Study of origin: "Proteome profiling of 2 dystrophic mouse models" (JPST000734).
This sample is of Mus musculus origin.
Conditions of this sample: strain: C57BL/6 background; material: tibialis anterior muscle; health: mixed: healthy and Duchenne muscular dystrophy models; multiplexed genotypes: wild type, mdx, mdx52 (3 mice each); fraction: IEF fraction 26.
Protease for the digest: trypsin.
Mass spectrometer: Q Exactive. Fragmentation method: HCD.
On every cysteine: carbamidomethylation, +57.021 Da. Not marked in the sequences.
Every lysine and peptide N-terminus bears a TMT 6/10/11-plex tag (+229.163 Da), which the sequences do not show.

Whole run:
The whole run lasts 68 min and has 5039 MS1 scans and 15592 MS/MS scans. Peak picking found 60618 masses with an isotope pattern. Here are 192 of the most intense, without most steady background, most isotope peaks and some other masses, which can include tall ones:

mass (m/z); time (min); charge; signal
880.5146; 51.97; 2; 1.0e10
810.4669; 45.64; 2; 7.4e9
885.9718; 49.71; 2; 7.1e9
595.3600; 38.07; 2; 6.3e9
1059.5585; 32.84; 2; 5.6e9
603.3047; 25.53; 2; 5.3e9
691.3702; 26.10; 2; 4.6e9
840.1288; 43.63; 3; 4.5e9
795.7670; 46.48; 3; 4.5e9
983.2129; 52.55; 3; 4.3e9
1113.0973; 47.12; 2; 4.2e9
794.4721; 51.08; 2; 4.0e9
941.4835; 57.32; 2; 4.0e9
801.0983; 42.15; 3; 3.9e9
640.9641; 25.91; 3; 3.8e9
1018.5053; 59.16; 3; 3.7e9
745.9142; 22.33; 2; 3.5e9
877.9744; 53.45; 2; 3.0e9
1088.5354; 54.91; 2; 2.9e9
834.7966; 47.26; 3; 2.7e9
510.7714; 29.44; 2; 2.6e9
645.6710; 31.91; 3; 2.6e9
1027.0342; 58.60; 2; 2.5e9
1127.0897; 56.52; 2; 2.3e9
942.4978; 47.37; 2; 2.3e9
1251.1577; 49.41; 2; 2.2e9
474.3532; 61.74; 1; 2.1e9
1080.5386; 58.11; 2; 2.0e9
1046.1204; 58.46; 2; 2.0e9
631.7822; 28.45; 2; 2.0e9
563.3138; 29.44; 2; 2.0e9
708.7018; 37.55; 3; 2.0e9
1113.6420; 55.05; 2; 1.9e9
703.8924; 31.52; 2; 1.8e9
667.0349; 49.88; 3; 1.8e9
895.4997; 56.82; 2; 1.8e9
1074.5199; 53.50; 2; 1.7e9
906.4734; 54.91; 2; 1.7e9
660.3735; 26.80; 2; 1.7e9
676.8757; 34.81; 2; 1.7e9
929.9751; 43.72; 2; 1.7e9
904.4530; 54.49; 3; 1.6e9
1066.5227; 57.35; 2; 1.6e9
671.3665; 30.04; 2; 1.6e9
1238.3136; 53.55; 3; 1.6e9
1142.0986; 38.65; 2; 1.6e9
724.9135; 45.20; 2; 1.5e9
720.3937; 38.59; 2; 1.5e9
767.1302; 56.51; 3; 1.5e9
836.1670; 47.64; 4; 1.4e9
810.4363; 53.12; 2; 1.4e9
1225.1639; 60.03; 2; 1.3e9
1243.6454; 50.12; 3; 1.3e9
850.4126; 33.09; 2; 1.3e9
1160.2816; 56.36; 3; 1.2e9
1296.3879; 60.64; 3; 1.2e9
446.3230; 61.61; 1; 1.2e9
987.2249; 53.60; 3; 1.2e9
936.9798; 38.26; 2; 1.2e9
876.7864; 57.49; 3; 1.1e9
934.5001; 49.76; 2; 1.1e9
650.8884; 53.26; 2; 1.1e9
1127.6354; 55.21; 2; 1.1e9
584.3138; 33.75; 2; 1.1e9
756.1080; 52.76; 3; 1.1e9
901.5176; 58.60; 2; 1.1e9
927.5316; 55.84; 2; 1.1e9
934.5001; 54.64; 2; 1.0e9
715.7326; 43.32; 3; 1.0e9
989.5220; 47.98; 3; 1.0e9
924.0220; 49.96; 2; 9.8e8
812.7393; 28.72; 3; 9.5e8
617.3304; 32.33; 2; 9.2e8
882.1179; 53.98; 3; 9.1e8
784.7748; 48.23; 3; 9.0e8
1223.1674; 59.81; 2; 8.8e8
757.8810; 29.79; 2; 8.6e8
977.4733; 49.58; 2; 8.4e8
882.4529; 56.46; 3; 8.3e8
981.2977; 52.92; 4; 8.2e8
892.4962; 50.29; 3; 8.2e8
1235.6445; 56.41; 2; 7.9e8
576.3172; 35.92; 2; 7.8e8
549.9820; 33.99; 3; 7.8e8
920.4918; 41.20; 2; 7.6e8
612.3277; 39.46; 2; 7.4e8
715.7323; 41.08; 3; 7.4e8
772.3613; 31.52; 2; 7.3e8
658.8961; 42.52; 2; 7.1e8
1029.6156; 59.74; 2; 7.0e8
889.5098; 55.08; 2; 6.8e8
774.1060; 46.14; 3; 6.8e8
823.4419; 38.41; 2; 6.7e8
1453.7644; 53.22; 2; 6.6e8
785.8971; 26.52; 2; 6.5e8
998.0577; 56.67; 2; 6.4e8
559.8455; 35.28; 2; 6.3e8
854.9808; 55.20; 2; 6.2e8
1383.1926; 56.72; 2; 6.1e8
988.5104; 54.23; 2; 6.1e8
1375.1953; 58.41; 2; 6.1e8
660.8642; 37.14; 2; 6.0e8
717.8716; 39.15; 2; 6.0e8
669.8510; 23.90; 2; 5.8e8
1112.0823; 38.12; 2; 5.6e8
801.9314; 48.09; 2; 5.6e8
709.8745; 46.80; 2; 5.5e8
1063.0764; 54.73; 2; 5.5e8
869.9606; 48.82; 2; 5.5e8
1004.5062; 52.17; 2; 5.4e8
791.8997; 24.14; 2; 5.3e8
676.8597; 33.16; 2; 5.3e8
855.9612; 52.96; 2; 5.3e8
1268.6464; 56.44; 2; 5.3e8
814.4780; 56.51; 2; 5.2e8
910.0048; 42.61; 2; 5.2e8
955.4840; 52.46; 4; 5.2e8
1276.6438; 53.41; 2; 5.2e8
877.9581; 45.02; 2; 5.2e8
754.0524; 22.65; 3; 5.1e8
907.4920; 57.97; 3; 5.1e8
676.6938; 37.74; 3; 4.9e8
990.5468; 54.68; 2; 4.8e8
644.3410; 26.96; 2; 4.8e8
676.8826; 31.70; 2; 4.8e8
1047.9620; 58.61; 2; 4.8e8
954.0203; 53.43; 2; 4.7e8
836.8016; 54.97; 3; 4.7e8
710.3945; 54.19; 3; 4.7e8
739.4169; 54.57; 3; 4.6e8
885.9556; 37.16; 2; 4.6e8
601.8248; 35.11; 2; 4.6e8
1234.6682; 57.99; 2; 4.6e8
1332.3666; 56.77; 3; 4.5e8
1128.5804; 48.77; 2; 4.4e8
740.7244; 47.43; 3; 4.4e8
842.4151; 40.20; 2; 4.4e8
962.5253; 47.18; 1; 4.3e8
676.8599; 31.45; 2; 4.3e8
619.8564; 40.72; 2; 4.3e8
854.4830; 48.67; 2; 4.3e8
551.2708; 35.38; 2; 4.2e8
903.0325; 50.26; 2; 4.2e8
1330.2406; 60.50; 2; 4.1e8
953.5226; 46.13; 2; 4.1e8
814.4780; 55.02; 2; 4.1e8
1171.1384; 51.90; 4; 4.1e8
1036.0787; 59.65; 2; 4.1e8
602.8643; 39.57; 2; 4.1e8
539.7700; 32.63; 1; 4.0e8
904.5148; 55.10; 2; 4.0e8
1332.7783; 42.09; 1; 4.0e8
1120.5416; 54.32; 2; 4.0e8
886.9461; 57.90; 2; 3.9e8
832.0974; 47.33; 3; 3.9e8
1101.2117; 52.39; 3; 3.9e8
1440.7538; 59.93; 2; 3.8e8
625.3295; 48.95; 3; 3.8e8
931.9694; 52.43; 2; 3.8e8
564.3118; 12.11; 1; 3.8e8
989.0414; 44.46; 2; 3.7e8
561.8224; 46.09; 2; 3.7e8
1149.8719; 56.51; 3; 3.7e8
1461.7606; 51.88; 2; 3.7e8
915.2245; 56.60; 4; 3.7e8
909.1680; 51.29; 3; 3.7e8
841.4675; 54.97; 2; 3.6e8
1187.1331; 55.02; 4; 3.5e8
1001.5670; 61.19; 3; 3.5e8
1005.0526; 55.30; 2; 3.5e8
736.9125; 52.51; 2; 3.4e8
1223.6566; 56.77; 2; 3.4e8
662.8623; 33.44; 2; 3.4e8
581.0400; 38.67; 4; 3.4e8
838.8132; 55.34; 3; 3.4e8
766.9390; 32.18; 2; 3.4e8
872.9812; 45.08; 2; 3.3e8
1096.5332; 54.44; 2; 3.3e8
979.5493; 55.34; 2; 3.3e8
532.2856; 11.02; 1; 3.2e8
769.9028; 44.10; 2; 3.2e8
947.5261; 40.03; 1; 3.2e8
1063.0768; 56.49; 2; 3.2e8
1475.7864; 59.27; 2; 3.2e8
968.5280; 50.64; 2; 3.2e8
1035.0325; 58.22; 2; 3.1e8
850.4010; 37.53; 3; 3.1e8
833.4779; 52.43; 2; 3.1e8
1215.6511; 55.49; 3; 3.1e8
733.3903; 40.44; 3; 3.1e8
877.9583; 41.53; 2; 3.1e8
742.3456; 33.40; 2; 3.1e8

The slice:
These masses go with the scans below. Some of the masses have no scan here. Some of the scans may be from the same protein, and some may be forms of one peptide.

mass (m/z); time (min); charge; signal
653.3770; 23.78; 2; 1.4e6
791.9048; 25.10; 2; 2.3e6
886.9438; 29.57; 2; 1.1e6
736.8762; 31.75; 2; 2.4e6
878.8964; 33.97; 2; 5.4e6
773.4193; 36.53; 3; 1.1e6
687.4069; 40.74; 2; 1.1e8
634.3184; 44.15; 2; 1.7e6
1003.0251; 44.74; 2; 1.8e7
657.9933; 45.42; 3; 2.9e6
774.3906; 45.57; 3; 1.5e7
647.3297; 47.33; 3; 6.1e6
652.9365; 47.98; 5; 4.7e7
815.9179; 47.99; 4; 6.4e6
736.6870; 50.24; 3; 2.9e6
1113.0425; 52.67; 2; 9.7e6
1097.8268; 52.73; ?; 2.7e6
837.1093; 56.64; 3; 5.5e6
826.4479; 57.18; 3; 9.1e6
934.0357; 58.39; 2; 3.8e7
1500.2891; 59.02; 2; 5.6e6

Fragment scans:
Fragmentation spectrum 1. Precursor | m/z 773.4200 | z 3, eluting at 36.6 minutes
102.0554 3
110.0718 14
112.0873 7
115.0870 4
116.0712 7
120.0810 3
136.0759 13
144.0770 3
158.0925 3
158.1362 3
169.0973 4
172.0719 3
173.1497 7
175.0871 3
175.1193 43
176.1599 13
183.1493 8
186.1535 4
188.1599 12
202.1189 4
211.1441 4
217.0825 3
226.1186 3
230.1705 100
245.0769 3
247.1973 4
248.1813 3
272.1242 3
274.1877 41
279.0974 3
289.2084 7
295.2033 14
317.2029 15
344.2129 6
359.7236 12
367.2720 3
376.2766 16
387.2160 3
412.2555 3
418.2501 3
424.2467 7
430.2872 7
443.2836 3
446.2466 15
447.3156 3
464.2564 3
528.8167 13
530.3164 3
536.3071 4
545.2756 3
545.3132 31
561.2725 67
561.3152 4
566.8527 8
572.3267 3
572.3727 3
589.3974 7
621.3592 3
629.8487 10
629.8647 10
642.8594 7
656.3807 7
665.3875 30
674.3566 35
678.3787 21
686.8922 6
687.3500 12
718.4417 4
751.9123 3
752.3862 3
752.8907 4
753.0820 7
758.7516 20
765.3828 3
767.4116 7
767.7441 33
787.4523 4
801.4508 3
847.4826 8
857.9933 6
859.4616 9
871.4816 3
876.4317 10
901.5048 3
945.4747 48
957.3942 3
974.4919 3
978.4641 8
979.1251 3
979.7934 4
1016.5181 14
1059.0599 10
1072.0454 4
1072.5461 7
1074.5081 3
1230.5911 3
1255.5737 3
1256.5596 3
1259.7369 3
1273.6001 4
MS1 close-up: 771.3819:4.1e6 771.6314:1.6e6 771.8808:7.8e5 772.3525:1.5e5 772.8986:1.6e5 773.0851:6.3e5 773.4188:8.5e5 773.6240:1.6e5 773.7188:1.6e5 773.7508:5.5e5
Peptide: SEDIVGDAPLSREEGKR selected as M+2
ID confidence: probable
Fragment ions:
y1: 175.1193
y3: 589.3974
y3++: 295.2033
y4: 718.4417
y4++: 359.7236
y5: 847.4826
y5++: 424.2467
b1: 317.2029
b2: 446.2466
b3: 561.2725
b4: 674.3566
b7: 945.4747
b8: 1016.5181
y1-NH3: 158.0925
y3-NH3: 572.3727
a1: 289.2084
a2: 418.2501
int. VGD: 272.1242
imm(E): 102.0554
imm(R-NH3): 112.0873
cleaved tag: 230.1705

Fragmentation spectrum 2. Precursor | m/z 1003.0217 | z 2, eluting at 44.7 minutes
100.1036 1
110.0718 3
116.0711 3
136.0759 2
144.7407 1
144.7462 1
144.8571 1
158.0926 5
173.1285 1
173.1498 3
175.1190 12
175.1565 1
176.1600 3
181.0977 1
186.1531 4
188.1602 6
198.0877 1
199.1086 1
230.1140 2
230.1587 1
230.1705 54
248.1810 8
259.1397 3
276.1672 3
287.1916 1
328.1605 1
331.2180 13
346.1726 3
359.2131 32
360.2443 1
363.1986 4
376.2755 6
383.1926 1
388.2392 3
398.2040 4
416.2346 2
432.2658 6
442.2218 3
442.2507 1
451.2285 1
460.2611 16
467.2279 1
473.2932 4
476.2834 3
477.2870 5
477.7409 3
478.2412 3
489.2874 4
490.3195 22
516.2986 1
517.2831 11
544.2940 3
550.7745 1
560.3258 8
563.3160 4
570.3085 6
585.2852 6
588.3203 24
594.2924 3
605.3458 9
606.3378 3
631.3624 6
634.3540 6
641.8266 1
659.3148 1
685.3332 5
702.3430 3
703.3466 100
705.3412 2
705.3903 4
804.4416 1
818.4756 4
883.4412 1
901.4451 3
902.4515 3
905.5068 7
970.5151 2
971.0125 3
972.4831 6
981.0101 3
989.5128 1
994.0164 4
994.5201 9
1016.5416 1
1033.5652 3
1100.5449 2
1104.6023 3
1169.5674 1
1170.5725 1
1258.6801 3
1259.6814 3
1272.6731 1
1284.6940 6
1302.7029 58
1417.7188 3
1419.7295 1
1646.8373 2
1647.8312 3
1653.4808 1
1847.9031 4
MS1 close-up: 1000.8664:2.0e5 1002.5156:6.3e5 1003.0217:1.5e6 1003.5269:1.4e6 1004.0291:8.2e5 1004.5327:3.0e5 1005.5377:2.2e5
Peptide: ETQDPTAQSLAASLSTR
ID confidence: secure
Fragment ions:
y1: 175.1190
y2: 276.1672
y3: 363.1986
y4: 476.2834
y5: 563.3160
y6: 634.3540
y7: 705.3903
y8: 818.4756
y9: 905.5068
y10: 1033.5652
y10++: 517.2831
y11: 1104.6023
y13: 1302.7029
y14: 1417.7188
y16: 1646.8373
b1: 359.2131
b2: 460.2611
b3: 588.3203
b4: 703.3466
b6: 901.4451
b7: 972.4831
b8: 1100.5449
y1-NH3: 158.0926
y2-NH3: 259.1397
y3-NH3: 346.1726
y10-NH3: 1016.5416
y11-NH3++: 544.2940
y13-H2O: 1284.6940
b2-H2O: 442.2507
b3-H2O: 570.3085
b4-H2O: 685.3332
b6-H2O: 883.4412
b9-H2O: 1169.5674
a1: 331.2180
a2: 432.2658
a3: 560.3258
precursor-H2O++: 994.0164
precursor-NH3++: 994.5201
int. PT-H2O: 181.0977
int. PT: 199.1086
int. TQ: 230.1140
int. PTAQ: 398.2040
cleaved tag: 230.1705
b9-H2O isotope: 1170.5725
y16 isotope: 1647.8312

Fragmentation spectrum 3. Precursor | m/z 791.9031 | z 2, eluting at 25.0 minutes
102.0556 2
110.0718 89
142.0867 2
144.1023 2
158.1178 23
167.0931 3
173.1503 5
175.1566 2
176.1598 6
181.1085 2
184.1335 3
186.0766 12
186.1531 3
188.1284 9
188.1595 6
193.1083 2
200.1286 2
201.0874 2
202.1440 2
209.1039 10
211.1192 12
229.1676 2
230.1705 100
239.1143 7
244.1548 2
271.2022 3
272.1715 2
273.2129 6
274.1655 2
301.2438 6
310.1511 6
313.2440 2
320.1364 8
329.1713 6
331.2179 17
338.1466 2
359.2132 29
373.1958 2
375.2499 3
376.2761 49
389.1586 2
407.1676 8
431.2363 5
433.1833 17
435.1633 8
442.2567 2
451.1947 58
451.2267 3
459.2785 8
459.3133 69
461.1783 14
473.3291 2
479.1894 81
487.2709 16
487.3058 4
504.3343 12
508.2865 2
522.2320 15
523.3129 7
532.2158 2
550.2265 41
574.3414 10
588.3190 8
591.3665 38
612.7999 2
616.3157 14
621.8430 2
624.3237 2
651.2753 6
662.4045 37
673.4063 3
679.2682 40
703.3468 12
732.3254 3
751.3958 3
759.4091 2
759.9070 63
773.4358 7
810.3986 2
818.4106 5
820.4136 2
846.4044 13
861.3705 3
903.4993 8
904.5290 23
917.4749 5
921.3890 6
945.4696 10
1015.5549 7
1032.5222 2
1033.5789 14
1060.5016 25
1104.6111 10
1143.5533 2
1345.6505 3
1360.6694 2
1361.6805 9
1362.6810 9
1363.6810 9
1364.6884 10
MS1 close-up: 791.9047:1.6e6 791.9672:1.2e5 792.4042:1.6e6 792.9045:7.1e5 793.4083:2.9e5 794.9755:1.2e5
Peptide: EQESE[+14.0157]VDM[+15.9949]K
ID confidence: probable
Fragment ions:
y1: 376.2761
y2: 523.3129
y8++: 612.7999
b1: 359.2132
b2: 487.2709
b3: 616.3157
b4: 703.3468
b5: 846.4044
b6: 945.4696
b7: 1060.5016
y2-CH4SO: 459.3133
y3-CH4SO: 574.3414
y4-CH4SO: 673.4063
y6-CH4SO: 903.4993
a1: 331.2179
a2: 459.2785
a3: 588.3190
a5: 818.4106
a6: 917.4749
precursor-CH4SO++: 759.9070
imm(E): 102.0556
cleaved tag: 230.1705

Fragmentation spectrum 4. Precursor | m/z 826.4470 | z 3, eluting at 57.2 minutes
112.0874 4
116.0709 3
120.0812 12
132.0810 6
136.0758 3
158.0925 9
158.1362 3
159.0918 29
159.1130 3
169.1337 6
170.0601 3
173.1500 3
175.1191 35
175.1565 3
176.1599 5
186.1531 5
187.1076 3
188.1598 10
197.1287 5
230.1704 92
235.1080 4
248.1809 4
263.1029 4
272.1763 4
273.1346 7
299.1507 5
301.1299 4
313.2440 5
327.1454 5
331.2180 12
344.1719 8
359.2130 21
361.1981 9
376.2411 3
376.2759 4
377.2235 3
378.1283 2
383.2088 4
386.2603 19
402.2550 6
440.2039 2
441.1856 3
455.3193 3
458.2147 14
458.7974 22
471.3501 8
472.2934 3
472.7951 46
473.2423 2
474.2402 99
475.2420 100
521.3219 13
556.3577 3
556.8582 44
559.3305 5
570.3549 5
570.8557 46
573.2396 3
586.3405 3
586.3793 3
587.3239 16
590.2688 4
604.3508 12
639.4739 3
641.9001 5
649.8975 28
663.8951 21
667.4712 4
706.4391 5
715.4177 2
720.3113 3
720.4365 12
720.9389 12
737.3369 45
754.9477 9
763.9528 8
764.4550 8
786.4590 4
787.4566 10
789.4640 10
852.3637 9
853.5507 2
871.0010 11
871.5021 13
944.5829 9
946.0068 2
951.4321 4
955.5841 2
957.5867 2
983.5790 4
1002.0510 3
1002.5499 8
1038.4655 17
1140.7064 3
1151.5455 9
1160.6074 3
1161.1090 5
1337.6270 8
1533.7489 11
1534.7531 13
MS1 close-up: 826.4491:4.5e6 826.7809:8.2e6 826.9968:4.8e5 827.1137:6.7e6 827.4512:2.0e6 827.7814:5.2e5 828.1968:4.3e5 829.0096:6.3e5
Peptide: EDIKPVWLSVDFDNWR
ID confidence: secure
Fragment ions:
y1: 175.1191
y2: 361.1981
y3: 475.2420
y4: 590.2688
y5: 737.3369
y6: 852.3637
y7: 951.4321
y8: 1038.4655
y9: 1151.5455
y10: 1337.6270
y12: 1533.7489
y13++: 946.0068
y14++: 1002.5499
b1: 359.2130
b2: 474.2402
b3: 587.3239
b4: 944.5829
b4++: 472.7951
b5++: 521.3219
b6: 1140.7064
b6++: 570.8557
b7++: 663.8951
b8++: 720.4365
b9++: 763.9528
b11++: 871.0010
b13++: 1002.0510
y1-NH3: 158.0925
y2-NH3: 344.1719
y3-NH3: 458.2147
y4-NH3: 573.2396
y5-NH3: 720.3113
b9-H2O++: 754.9477
a1: 331.2180
a3: 559.3305
int. SV-CO: 159.1130
int. PV-CO: 169.1337
int. SV: 187.1076
int. PV: 197.1287
int. DF-CO: 235.1080
int. DF: 263.1029
int. NW-CO: 273.1346
int. NW: 301.1299
int. DFD: 378.1283
int. PVW: 383.2088
int. KP: 455.3193
int. IK: 471.3501
int. DIK: 586.3793
int. IKPV: 667.4712
imm(R-NH3): 112.0874
imm(F): 120.0812
imm(W): 159.0918
cleaved tag: 230.1704
b8++ isotope: 720.9389
b9++ isotope: 764.4550
b11++ isotope: 871.5021
y12 isotope: 1534.7531

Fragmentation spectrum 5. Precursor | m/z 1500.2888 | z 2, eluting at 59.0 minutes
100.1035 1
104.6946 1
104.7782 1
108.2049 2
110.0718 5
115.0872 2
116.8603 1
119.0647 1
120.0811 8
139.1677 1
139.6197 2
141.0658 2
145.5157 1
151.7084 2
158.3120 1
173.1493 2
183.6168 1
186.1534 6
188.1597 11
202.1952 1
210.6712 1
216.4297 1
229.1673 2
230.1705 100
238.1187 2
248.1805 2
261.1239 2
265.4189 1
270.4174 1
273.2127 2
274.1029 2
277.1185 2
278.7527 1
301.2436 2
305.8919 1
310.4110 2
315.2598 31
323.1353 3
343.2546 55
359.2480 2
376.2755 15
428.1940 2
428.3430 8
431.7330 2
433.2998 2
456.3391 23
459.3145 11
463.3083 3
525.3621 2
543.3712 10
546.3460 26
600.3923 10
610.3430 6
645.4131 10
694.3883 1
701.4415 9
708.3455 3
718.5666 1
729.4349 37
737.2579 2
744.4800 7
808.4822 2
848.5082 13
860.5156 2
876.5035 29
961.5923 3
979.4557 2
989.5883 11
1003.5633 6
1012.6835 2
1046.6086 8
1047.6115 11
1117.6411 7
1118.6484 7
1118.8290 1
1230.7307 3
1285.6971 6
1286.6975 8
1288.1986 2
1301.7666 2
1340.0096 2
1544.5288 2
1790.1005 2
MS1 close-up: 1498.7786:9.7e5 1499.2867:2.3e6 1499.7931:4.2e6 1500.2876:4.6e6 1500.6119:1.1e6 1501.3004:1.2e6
Peptide: LISGEFIGALAMSEPNAGSDVVSM[+15.9949]K selected as M+2
ID confidence: probable
Other contenders: LISGEFIGALAMSEPN[+0.9840]AGSDVVSM[+15.9949]K selected as M+1 (outside chance)
Fragment ions (top candidate):
y1: 376.2755
y3: 610.3430
y5: 808.4822
b1: 343.2546
b2: 456.3391
b3: 543.3712
b4: 600.3923
b5: 729.4349
b6: 876.5035
b7: 989.5883
b8: 1046.6086
b9: 1117.6411
b10: 1230.7307
b11: 1301.7666
y1-NH3: 359.2480
y2-CH4SO: 459.3145
y3-CH4SO: 546.3460
y4-CH4SO: 645.4131
y5-CH4SO: 744.4800
y8-CH4SO: 1003.5633
y11-CH4SO: 1285.6971
b3-H2O: 525.3621
a1: 315.2598
a2: 428.3430
a5: 701.4415
a6: 848.5082
a7: 961.5923
int. SGE: 274.1029
int. EF: 277.1185
imm(F): 120.0811
cleaved tag: 230.1705
b8 isotope: 1047.6115
b9 isotope: 1118.6484
y11-CH4SO isotope: 1286.6975

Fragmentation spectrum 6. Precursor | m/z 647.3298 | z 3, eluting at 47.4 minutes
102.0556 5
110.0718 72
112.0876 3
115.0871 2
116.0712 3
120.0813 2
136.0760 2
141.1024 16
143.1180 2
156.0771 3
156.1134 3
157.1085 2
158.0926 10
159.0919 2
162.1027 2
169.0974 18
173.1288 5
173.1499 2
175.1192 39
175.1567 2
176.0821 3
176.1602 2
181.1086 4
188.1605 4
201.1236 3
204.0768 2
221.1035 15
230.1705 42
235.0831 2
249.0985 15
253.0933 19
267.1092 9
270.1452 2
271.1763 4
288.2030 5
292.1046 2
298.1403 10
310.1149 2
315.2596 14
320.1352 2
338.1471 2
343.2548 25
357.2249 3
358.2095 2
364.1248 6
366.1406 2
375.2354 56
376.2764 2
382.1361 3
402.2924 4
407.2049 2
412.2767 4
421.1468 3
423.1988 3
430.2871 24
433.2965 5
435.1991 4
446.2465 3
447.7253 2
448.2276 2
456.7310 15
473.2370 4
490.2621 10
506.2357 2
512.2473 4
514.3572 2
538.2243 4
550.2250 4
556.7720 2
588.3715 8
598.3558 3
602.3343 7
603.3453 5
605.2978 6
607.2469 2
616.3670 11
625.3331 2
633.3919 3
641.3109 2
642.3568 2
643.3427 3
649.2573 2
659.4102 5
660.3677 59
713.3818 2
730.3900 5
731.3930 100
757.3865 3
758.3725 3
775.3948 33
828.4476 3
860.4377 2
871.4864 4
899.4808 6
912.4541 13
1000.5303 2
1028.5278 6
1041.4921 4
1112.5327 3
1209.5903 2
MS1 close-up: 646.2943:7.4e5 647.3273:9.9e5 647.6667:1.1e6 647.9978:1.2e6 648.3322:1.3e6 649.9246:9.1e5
Peptide: LSWDPAEHDGIDSLR
ID confidence: secure
Fragment ions:
y1: 175.1192
y2: 288.2030
y3: 375.2354
y4: 490.2621
y5: 603.3453
y6: 660.3677
y7: 775.3948
y8: 912.4541
y8++: 456.7310
y9: 1041.4921
y10: 1112.5327
y10++: 556.7720
y11: 1209.5903
y11++: 605.2978
b1: 343.2548
b2: 430.2871
b3: 616.3670
b4: 731.3930
b5: 828.4476
b6: 899.4808
b7: 1028.5278
y1-H2O: 157.1085
y1-NH3: 158.0926
y2-NH3: 271.1763
y3-H2O: 357.2249
y3-NH3: 358.2095
y4-NH3: 473.2370
y6-H2O: 642.3568
y6-NH3: 643.3427
y7-H2O: 757.3865
y7-NH3: 758.3725
y8-H2O++: 447.7253
y9-H2O++: 512.2473
b2-H2O: 412.2767
b3-H2O: 598.3558
b4-H2O: 713.3818
a1: 315.2596
a2: 402.2924
a3: 588.3715
a6: 871.4864
a7: 1000.5303
int. PA-CO: 141.1024
int. PA: 169.0974
int. SL-CO: 173.1288
int. SL: 201.1236
int. EH-H2O: 249.0985
int. HD: 253.0933
int. EH: 267.1092
int. PAE: 298.1403
int. HDG: 310.1149
int. AEH-H2O: 320.1352
int. AEH: 338.1471
int. EHD-H2O: 364.1248
int. EHD: 382.1361
int. HDGI: 423.1988
int. PAEH: 435.1991
int. PAEHD: 550.2250
int. PAEHDG: 607.2469
imm(E): 102.0556
imm(H): 110.0718
imm(R-NH3): 112.0876
imm(W): 159.0919
cleaved tag: 230.1705

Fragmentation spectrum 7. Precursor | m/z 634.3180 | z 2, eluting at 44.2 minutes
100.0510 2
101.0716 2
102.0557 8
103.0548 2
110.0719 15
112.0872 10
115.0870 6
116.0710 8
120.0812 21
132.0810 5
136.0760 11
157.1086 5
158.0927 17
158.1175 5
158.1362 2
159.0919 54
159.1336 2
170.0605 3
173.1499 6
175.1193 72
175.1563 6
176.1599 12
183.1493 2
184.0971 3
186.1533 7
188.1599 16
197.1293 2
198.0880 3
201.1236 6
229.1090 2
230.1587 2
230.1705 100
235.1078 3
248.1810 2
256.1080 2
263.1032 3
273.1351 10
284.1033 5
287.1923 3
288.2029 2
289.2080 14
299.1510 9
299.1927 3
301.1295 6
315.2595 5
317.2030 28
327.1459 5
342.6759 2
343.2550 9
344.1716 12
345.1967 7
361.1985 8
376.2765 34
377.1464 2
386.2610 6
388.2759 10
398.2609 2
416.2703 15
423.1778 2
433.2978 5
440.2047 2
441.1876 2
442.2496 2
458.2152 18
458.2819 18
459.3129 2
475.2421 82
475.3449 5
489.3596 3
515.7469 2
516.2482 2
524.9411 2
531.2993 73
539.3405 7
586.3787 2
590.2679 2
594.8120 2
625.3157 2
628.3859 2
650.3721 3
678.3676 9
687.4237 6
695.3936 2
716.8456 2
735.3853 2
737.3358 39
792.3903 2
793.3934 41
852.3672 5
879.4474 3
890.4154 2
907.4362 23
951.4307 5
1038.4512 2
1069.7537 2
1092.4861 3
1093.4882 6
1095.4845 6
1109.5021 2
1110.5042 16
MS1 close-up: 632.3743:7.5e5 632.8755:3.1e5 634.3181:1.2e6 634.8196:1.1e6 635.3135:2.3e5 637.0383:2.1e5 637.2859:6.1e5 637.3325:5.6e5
Against scan 4, this peptide measures about 1209.70 Da lighter. Recurring here: scan 4's y1, y2, y3, y4, y5, y6 and y7.
Peptide: SVDFDNWR
ID confidence: secure
Fragment ions:
y1: 175.1193
y2: 361.1985
y3: 475.2421
y4: 590.2679
y5: 737.3358
y6: 852.3672
y7: 951.4307
b1: 317.2030
b2: 416.2703
b3: 531.2993
b4: 678.3676
b5: 793.3934
b6: 907.4362
y1-H2O: 157.1086
y1-NH3: 158.0927
y2-NH3: 344.1716
y3-NH3: 458.2152
b2-H2O: 398.2609
b6-NH3: 890.4154
a1: 289.2080
a2: 388.2759
a4: 650.3721
a6: 879.4474
precursor-H2O++: 625.3157
int. DF-CO: 235.1078
int. DF: 263.1032
int. NW-CO: 273.1351
int. NW: 301.1295
int. FDN: 377.1464
imm(R-NH3): 112.0872
imm(F): 120.0812
imm(W): 159.0919
cleaved tag: 230.1705

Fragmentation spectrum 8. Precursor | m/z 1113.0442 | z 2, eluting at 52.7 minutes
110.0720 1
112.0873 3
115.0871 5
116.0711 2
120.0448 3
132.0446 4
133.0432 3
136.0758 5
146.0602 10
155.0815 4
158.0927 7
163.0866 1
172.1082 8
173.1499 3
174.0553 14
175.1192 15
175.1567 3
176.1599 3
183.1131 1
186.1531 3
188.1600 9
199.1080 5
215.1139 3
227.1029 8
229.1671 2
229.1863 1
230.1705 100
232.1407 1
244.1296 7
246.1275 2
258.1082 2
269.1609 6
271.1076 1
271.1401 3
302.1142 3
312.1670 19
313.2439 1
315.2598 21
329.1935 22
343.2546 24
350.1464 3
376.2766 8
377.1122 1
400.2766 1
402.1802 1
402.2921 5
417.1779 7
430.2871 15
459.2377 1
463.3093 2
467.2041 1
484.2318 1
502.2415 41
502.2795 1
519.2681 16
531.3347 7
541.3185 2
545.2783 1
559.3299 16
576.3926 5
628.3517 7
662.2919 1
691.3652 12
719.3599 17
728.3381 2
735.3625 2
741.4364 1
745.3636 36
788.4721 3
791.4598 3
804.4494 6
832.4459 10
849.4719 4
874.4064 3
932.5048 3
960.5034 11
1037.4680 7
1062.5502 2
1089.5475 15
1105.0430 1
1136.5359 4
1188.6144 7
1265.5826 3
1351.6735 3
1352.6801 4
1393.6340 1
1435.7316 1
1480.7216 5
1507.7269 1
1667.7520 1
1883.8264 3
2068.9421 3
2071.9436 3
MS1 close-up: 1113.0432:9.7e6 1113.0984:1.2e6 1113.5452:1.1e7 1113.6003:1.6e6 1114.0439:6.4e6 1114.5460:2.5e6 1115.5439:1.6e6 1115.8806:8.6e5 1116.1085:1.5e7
Peptide: LSECLQEVYEPEW[+3.9949]PGR
ID confidence: probable
Fragment ions:
y1: 175.1192
y2: 232.1407
y3: 329.1935
y4: 519.2681
y6: 745.3636
y7: 874.4064
y8: 1037.4680
y9: 1136.5359
y10: 1265.5826
y11: 1393.6340
b1: 343.2546
b2: 430.2871
b3: 559.3299
b4: 719.3599
b5: 832.4459
b6: 960.5034
b7: 1089.5475
b8: 1188.6144
b9: 1351.6735
b10: 1480.7216
y1-NH3: 158.0927
y2-NH3: 215.1139
y3-NH3: 312.1670
y4-NH3: 502.2415
y6-NH3: 728.3381
b3-H2O: 541.3185
a1: 315.2598
a2: 402.2921
a3: 531.3347
a4: 691.3652
a5: 804.4494
a6: 932.5048
int. PG: 155.0815
int. EP-CO: 199.1080
int. EP: 227.1029
int. QE: 258.1082
int. SEC: 377.1122
int. CLQ: 402.1802
int. PEW[+3.9949]: 417.1779
imm(R-NH3): 112.0873
imm(C(cam)): 133.0432
imm(Y): 136.0758
cleaved tag: 230.1705
b9 isotope: 1352.6801

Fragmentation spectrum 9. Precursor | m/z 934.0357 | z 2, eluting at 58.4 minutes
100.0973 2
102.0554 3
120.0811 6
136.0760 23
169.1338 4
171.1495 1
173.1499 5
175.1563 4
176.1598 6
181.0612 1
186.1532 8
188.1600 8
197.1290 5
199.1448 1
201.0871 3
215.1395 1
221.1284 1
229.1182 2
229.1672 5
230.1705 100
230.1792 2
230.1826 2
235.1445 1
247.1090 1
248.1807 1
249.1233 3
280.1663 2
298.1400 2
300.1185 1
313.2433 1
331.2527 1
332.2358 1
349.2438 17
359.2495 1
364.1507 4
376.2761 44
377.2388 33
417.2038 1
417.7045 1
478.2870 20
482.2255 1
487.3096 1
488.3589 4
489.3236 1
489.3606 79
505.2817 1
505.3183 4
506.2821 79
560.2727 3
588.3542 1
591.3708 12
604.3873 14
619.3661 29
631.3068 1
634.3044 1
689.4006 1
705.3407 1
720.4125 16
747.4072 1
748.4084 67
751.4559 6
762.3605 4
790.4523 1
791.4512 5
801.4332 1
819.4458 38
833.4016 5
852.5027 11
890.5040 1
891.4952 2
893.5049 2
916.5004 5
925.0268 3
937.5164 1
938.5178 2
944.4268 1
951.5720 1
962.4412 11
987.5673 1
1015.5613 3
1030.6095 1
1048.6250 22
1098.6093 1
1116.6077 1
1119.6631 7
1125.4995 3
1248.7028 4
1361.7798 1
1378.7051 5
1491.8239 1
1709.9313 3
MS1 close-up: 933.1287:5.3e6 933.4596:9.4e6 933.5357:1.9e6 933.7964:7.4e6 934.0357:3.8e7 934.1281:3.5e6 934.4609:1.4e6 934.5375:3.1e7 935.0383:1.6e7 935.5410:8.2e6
Peptide: FELEAPVTFDLK
ID confidence: secure
Fragment ions:
y1: 376.2761
y2: 489.3606
y3: 604.3873
y4: 751.4559
y5: 852.5027
y6: 951.5720
y7: 1048.6250
y8: 1119.6631
y9: 1248.7028
y10: 1361.7798
b1: 377.2388
b2: 506.2821
b3: 619.3661
b4: 748.4084
b5: 819.4458
b6: 916.5004
b7: 1015.5613
b8: 1116.6077
b10: 1378.7051
y1-NH3: 359.2495
y7-H2O: 1030.6095
b5-H2O: 801.4332
b8-H2O: 1098.6093
a1: 349.2438
a2: 478.2870
a3: 591.3708
a4: 720.4125
a5: 791.4512
a7: 987.5673
precursor-H2O++: 925.0268
int. PV-CO: 169.1338
int. PV: 197.1290
int. EA: 201.0871
int. TF-CO: 221.1284
int. DL: 229.1182
int. TF: 249.1233
int. EAP: 298.1400
int. TFD: 364.1507
int. PVTFD: 560.2727
imm(E): 102.0554
imm(F): 120.0811
cleaved tag: 230.1705

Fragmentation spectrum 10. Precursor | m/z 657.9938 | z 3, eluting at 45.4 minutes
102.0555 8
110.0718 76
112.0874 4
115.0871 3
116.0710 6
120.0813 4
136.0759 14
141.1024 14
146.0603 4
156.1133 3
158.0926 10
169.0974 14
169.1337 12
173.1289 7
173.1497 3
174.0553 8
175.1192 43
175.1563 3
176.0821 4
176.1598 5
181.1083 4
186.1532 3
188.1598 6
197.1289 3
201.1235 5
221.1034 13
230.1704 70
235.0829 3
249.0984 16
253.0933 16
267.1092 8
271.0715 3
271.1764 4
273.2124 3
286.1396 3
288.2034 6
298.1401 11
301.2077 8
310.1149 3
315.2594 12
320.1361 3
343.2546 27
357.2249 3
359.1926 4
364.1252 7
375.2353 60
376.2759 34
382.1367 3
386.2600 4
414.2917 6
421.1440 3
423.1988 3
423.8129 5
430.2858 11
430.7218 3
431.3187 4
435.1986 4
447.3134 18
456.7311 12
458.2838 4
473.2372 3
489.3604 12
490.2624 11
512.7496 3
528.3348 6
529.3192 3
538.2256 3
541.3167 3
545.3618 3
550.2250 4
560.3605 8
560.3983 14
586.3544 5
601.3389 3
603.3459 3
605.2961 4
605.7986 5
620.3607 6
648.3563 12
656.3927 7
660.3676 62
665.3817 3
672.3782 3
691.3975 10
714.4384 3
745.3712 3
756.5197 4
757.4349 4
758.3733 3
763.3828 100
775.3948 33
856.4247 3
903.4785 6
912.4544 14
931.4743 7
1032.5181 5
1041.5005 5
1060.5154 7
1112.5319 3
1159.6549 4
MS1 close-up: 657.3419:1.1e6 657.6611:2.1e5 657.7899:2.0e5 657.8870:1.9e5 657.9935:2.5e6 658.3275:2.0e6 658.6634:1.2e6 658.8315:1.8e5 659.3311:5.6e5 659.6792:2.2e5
Compared with scan 6, this peptide measures about 31.99 Da heavier. The peaks in common include scan 6's y5, y6, y7, y8, y8++, y9, y10 and y11++. Moved by the same mass: that scan's b3 to 648.3563, b4 to 763.3828, b6 to 931.4743, b7 to 1060.5154.
Peptide: LSW[+31.9898]DPAEHDGIDSLR
ID confidence: probable
Fragment ions:
y1: 175.1192
y2: 288.2034
y3: 375.2353
y4: 490.2624
y5: 603.3459
y6: 660.3676
y7: 775.3948
y8: 912.4544
y8++: 456.7311
y9: 1041.5005
y10: 1112.5319
y11++: 605.2961
b1: 343.2546
b2: 430.2858
b3: 648.3563
b4: 763.3828
b6: 931.4743
b7: 1060.5154
y1-NH3: 158.0926
y2-NH3: 271.1764
y3-H2O: 357.2249
y4-NH3: 473.2372
y7-NH3: 758.3733
b4-H2O: 745.3712
a1: 315.2594
a3: 620.3607
a6: 903.4785
a7: 1032.5181
int. PA-CO: 141.1024
int. PA: 169.0974
int. SL-CO: 173.1289
int. SL: 201.1235
int. EH-H2O: 249.0984
int. HD: 253.0933
int. EH: 267.1092
int. DGI: 286.1396
int. PAE: 298.1401
int. HDG: 310.1149
int. EHD-H2O: 364.1252
int. EHD: 382.1367
int. HDGI: 423.1988
int. PAEH: 435.1986
int. PAEHD: 550.2250
imm(E): 102.0555
imm(H): 110.0718
imm(R-NH3): 112.0874
cleaved tag: 230.1704
y11++ isotope: 605.7986

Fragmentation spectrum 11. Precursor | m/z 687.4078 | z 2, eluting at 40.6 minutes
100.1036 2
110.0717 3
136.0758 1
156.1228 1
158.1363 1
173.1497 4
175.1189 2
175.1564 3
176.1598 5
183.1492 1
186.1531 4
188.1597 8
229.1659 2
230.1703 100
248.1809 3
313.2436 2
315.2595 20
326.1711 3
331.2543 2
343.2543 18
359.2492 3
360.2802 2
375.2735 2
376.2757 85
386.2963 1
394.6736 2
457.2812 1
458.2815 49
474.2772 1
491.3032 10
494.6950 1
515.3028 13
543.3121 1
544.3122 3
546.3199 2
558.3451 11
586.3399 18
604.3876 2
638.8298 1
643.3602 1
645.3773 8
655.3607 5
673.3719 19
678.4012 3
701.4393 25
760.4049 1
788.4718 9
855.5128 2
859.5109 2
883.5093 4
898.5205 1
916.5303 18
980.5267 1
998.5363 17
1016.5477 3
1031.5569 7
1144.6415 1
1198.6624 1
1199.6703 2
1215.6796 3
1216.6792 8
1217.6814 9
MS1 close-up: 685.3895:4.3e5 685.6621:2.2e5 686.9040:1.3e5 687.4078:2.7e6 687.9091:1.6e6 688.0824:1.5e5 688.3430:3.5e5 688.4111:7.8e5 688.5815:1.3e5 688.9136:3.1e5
Peptide: IDGASPLDK
ID confidence: secure
Fragment ions:
y1: 376.2757
y2: 491.3032
y3: 604.3876
y4: 701.4393
y5: 788.4718
y6: 859.5109
y7: 916.5303
y8: 1031.5569
b1: 343.2543
b2: 458.2815
b3: 515.3028
b4: 586.3399
b5: 673.3719
b7: 883.5093
b8: 998.5363
y1-NH3: 359.2492
y2-NH3: 474.2772
y7-H2O: 898.5205
b5-H2O: 655.3607
b8-H2O: 980.5267
a1: 315.2595
a4: 558.3451
a5: 645.3773
a7: 855.5128
precursor-H2O++: 678.4012
int. PLD: 326.1711
cleaved tag: 230.1703

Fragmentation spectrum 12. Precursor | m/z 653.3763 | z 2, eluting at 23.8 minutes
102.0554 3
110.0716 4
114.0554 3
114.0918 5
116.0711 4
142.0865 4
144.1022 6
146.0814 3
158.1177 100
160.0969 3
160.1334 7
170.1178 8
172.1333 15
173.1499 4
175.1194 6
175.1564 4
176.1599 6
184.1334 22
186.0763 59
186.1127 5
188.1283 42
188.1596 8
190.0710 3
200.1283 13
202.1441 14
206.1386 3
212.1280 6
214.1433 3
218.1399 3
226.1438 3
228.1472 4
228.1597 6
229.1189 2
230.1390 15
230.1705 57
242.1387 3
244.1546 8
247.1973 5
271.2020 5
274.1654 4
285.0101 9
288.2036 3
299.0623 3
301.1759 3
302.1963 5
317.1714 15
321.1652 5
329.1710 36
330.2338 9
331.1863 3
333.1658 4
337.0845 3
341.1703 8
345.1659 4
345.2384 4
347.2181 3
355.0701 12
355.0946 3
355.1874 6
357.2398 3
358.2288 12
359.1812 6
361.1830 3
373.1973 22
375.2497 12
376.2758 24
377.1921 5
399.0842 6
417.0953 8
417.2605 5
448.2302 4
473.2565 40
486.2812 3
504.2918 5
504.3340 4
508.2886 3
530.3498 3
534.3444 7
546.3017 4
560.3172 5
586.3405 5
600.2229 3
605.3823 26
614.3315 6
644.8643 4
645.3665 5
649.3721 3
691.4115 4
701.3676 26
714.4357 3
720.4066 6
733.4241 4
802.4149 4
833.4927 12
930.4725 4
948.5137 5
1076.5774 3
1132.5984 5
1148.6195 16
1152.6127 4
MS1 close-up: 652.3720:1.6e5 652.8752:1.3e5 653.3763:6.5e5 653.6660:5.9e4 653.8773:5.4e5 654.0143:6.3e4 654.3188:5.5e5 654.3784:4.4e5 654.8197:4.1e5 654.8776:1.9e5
Peptide: QDIDTQK
ID confidence: secure
Fragment ions:
y1: 376.2758
y2: 504.3340
y3: 605.3823
y4: 720.4066
y5: 833.4927
y6: 948.5137
b1: 358.2288
b2: 473.2565
b3: 586.3405
b4: 701.3676
b5: 802.4149
b6: 930.4725
a1: 330.2338
precursor-NH3++: 644.8643
cleaved tag: 230.1705
precursor-NH3++ isotope: 645.3665

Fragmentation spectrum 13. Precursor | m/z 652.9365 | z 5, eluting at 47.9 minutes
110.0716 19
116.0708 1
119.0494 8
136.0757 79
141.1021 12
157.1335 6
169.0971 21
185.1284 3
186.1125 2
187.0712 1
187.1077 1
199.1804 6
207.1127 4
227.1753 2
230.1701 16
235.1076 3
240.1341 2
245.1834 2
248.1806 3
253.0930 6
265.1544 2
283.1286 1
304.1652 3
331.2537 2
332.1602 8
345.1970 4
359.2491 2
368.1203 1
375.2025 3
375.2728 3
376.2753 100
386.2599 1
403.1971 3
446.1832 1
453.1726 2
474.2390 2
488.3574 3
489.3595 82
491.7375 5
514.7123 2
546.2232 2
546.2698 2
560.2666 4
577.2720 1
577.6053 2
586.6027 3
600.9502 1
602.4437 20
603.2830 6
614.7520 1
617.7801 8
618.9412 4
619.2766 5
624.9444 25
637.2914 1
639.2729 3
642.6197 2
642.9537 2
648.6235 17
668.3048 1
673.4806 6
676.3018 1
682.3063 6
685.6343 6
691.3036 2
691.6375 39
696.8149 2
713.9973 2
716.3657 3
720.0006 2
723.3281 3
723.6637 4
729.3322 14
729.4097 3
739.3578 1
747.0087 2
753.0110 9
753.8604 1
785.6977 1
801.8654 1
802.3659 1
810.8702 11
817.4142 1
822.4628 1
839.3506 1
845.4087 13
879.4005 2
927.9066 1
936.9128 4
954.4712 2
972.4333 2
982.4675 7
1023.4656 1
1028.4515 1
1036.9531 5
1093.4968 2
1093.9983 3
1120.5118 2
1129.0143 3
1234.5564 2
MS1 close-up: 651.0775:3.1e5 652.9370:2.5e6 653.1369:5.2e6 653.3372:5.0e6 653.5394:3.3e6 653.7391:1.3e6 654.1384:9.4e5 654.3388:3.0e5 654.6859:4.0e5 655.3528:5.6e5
Peptide: DEELEHHDTGLDHDAELAPAYALLK
ID confidence: secure
Fragment ions:
y1: 376.2753
y2: 489.3595
y2++: 245.1834
y3: 602.4437
y4: 673.4806
b1: 345.1970
b2: 474.2390
b3: 603.2830
b4: 716.3657
b5: 845.4087
b6: 982.4675
b6++: 491.7375
b7++: 560.2666
b8: 1234.5564
b8++: 617.7801
b9++: 668.3048
b10++: 696.8149
b12++: 810.8702
b13++: 879.4005
b13+++: 586.6027
b14++: 936.9128
b14+++: 624.9444
b15++: 972.4333
b15+++: 648.6235
b16++: 1036.9531
b16+++: 691.6375
b17++: 1093.4968
b17+++: 729.3322
b18++: 1129.0143
b18+++: 753.0110
y1-NH3: 359.2491
b12-H2O++: 801.8654
b14-H2O++: 927.9066
a5: 817.4142
a6: 954.4712
int. AP-CO: 141.1021
int. LA-CO: 157.1335
int. AP: 169.0971
int. LA: 185.1284
int. DA: 187.0712
int. LL-CO: 199.1804
int. AY-CO: 207.1127
int. LL: 227.1753
int. AY: 235.1076
int. APA: 240.1341
int. HD: 253.0930
int. PAY: 332.1602
int. DHD: 368.1203
int. APAY: 403.1971
int. HDAE: 453.1726
imm(H): 110.0716
imm(Y): 136.0757
cleaved tag: 230.1701
b12-H2O++ isotope: 802.3659
b17++ isotope: 1093.9983

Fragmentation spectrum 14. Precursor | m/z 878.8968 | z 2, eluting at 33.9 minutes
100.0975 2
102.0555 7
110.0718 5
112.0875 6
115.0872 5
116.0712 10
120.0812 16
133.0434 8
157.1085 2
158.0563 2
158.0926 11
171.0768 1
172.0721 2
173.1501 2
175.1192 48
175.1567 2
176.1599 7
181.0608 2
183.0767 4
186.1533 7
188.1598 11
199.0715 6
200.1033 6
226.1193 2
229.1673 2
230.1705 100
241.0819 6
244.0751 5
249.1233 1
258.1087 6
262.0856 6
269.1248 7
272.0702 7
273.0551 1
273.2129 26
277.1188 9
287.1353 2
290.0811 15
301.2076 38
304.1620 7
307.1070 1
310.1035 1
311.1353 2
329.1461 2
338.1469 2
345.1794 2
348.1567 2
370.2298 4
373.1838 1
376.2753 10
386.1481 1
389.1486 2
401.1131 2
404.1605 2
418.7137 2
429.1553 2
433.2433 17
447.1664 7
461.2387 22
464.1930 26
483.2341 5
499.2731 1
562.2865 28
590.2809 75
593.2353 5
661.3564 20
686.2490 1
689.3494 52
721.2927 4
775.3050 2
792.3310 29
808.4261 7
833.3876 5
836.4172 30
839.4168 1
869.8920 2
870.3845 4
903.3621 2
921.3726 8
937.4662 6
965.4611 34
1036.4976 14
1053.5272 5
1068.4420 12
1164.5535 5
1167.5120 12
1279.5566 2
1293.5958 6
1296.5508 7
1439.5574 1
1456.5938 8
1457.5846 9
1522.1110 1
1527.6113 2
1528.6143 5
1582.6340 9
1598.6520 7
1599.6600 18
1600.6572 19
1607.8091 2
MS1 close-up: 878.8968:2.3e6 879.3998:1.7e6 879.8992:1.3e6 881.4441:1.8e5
Peptide: ACEVFEAQECER
ID confidence: secure
Fragment ions:
y1: 175.1192
y2: 304.1620
y3: 464.1930
y4: 593.2353
y5: 721.2927
y6: 792.3310
y7: 921.3726
y8: 1068.4420
y9: 1167.5120
y10: 1296.5508
y11: 1456.5938
b1: 301.2076
b2: 461.2387
b3: 590.2809
b4: 689.3494
b5: 836.4172
b6: 965.4611
b7: 1036.4976
b8: 1164.5535
b9: 1293.5958
y1-H2O: 157.1085
y1-NH3: 158.0926
y2-NH3: 287.1353
y3-NH3: 447.1664
y6-NH3: 775.3050
y7-H2O: 903.3621
y11-NH3: 1439.5574
a1: 273.2129
a2: 433.2433
a3: 562.2865
a4: 661.3564
a5: 808.4261
a6: 937.4662
precursor-H2O++: 869.8920
precursor-NH3++: 870.3845
int. AQ: 200.1033
int. FE-CO: 249.1233
int. QE: 258.1087
int. CE-CO: 262.0856
int. CE-H2O: 272.0702
int. FE: 277.1188
int. CE: 290.0811
int. EAQ-H2O: 311.1353
int. EAQ: 329.1461
int. FEA: 348.1567
int. CEV: 389.1486
imm(E): 102.0555
imm(R-NH3): 112.0875
imm(F): 120.0812
imm(C(cam)): 133.0434
cleaved tag: 230.1705
y11 isotope: 1457.5846

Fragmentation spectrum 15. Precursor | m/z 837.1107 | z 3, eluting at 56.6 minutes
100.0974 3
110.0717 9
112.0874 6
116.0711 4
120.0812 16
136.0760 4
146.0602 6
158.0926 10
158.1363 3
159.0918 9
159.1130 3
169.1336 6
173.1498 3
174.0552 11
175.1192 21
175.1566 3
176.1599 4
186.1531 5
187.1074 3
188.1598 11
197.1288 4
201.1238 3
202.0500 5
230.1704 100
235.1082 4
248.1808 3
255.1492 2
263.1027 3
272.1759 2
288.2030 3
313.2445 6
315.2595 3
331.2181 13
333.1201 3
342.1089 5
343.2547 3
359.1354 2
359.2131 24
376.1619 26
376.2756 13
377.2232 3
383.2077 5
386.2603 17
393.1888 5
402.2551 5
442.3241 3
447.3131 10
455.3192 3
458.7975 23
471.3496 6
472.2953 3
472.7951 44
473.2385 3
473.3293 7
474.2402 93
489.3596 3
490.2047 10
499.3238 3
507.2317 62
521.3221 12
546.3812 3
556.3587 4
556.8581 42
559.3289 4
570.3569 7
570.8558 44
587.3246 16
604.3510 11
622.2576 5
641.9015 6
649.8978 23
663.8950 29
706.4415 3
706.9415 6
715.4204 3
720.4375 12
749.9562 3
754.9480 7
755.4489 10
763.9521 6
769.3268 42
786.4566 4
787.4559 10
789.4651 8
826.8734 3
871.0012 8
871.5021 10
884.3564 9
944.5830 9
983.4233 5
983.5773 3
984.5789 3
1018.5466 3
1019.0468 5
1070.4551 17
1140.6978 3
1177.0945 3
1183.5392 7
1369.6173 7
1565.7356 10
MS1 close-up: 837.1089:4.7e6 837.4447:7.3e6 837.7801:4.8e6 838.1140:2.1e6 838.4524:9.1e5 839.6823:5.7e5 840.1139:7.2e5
Compared with scan 4, this peptide measures about 31.99 Da heavier. The peaks in common include that scan's b5++, b6, b6++, b7++, b8++, b9++, b11++ and y1. Moved by the same mass: that scan's y2 to 393.1888, y3 to 507.2317, y4 to 622.2576, y5 to 769.3268, y6 to 884.3564.
Peptide: EDIKPVWLSVDFDNW[+31.9898]R
ID confidence: probable
Fragment ions:
y1: 175.1192
y2: 393.1888
y3: 507.2317
y4: 622.2576
y5: 769.3268
y6: 884.3564
y7: 983.4233
y8: 1070.4551
y9: 1183.5392
y10: 1369.6173
y12: 1565.7356
y14++: 1018.5466
b1: 359.2131
b2: 474.2402
b3: 587.3246
b4: 944.5830
b4++: 472.7951
b5++: 521.3221
b6: 1140.6978
b6++: 570.8558
b7++: 663.8950
b8++: 720.4375
b9++: 763.9521
b11++: 871.0012
y1-NH3: 158.0926
y2-NH3: 376.1619
y3-NH3: 490.2047
b9-H2O++: 754.9480
a1: 331.2181
a3: 559.3289
int. SV-CO: 159.1130
int. PV-CO: 169.1336
int. SV: 187.1074
int. PV: 197.1288
int. LS: 201.1238
int. DF-CO: 235.1082
int. DF: 263.1027
int. NW[+31.9898]: 333.1201
int. PVW: 383.2077
int. KP: 455.3192
int. IK: 471.3496
imm(R-NH3): 112.0874
imm(F): 120.0812
imm(W): 159.0918
cleaved tag: 230.1704
b9-H2O++ isotope: 755.4489
b11++ isotope: 871.5021
y14++ isotope: 1019.0468

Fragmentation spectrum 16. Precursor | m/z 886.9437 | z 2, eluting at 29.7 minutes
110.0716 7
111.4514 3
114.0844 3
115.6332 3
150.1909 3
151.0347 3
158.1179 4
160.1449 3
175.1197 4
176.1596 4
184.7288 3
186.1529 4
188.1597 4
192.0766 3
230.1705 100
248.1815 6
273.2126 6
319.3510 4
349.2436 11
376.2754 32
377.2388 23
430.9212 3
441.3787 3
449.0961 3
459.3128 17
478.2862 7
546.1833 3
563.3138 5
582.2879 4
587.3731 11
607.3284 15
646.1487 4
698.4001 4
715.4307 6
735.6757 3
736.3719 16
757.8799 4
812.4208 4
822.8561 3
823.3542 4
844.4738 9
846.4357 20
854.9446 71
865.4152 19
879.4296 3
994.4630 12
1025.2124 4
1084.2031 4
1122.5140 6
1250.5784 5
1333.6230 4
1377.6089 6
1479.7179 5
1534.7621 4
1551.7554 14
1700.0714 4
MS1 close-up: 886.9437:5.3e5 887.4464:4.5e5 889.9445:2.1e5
Peptide: FTEEEEQQM[+15.9949]K
ID confidence: secure
Fragment ions:
y1: 376.2754
b1: 377.2388
b2: 478.2862
b3: 607.3284
b4: 736.3719
b5: 865.4152
b6: 994.4630
b7: 1122.5140
b8: 1250.5784
y2-CH4SO: 459.3128
y3-CH4SO: 587.3731
y4-CH4SO: 715.4307
y5-CH4SO: 844.4738
a1: 349.2436
precursor-CH4SO++: 854.9446
cleaved tag: 230.1705

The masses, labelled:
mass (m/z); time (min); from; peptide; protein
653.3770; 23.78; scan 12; QDIDTQK; Rad50
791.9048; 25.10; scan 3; EQESE[+14.0157]VDM[+15.9949]K; Ndufs8
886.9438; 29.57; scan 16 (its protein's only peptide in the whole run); FTEEEEQQM[+15.9949]K; Prodh (rests on one peptide)
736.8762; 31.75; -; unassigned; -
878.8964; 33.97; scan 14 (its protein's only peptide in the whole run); ACEVFEAQECER; Pstpip2 (rests on one peptide)
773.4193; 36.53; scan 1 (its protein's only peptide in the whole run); SEDIVGDAPLSREEGKR selected as M+2; Ttn (rests on one peptide)
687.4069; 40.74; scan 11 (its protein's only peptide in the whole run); IDGASPLDK; Adh1 (rests on one peptide)
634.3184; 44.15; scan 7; SVDFDNWR; Ptges3l
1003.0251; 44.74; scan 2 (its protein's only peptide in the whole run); ETQDPTAQSLAASLSTR; Vwa8 (rests on one peptide)
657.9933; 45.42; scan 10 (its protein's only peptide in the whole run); LSW[+31.9898]DPAEHDGIDSLR; Chrnb1 (rests on one peptide)
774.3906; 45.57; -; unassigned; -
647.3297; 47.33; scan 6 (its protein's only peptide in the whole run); LSWDPAEHDGIDSLR; Chrnb1 (rests on one peptide)
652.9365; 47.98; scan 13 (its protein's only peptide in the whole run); DEELEHHDTGLDHDAELAPAYALLK; Coq7 (rests on one peptide)
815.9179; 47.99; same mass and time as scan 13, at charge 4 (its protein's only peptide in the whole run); DEELEHHDTGLDHDAELAPAYALLK; Coq7 (rests on one peptide)
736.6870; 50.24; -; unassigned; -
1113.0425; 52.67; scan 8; LSECLQEVYEPEW[+3.9949]PGR; Bin1
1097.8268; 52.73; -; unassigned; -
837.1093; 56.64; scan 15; EDIKPVWLSVDFDNW[+31.9898]R; Ptges3l
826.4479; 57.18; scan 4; EDIKPVWLSVDFDNWR; Ptges3l
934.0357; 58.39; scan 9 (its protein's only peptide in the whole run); FELEAPVTFDLK; Ttn (rests on one peptide)
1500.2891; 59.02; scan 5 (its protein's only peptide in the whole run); LISGEFIGALAMSEPNAGSDVVSM[+15.9949]K selected as M+2; Ivd (rests on one peptide)

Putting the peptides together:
- Scans 1 and 9: 2 peptides of Isoform 3 of Titin (Ttn, A2ASS6-3). These scans cover residues 3693-3709 and 4512-4523 of its 5508 residues.
- Scans 4, 7 and 15: 2 peptides of Putative protein PTGES3L (Ptges3l, Q9D9A7). These scans cover residues 93-108 of its 131 residues.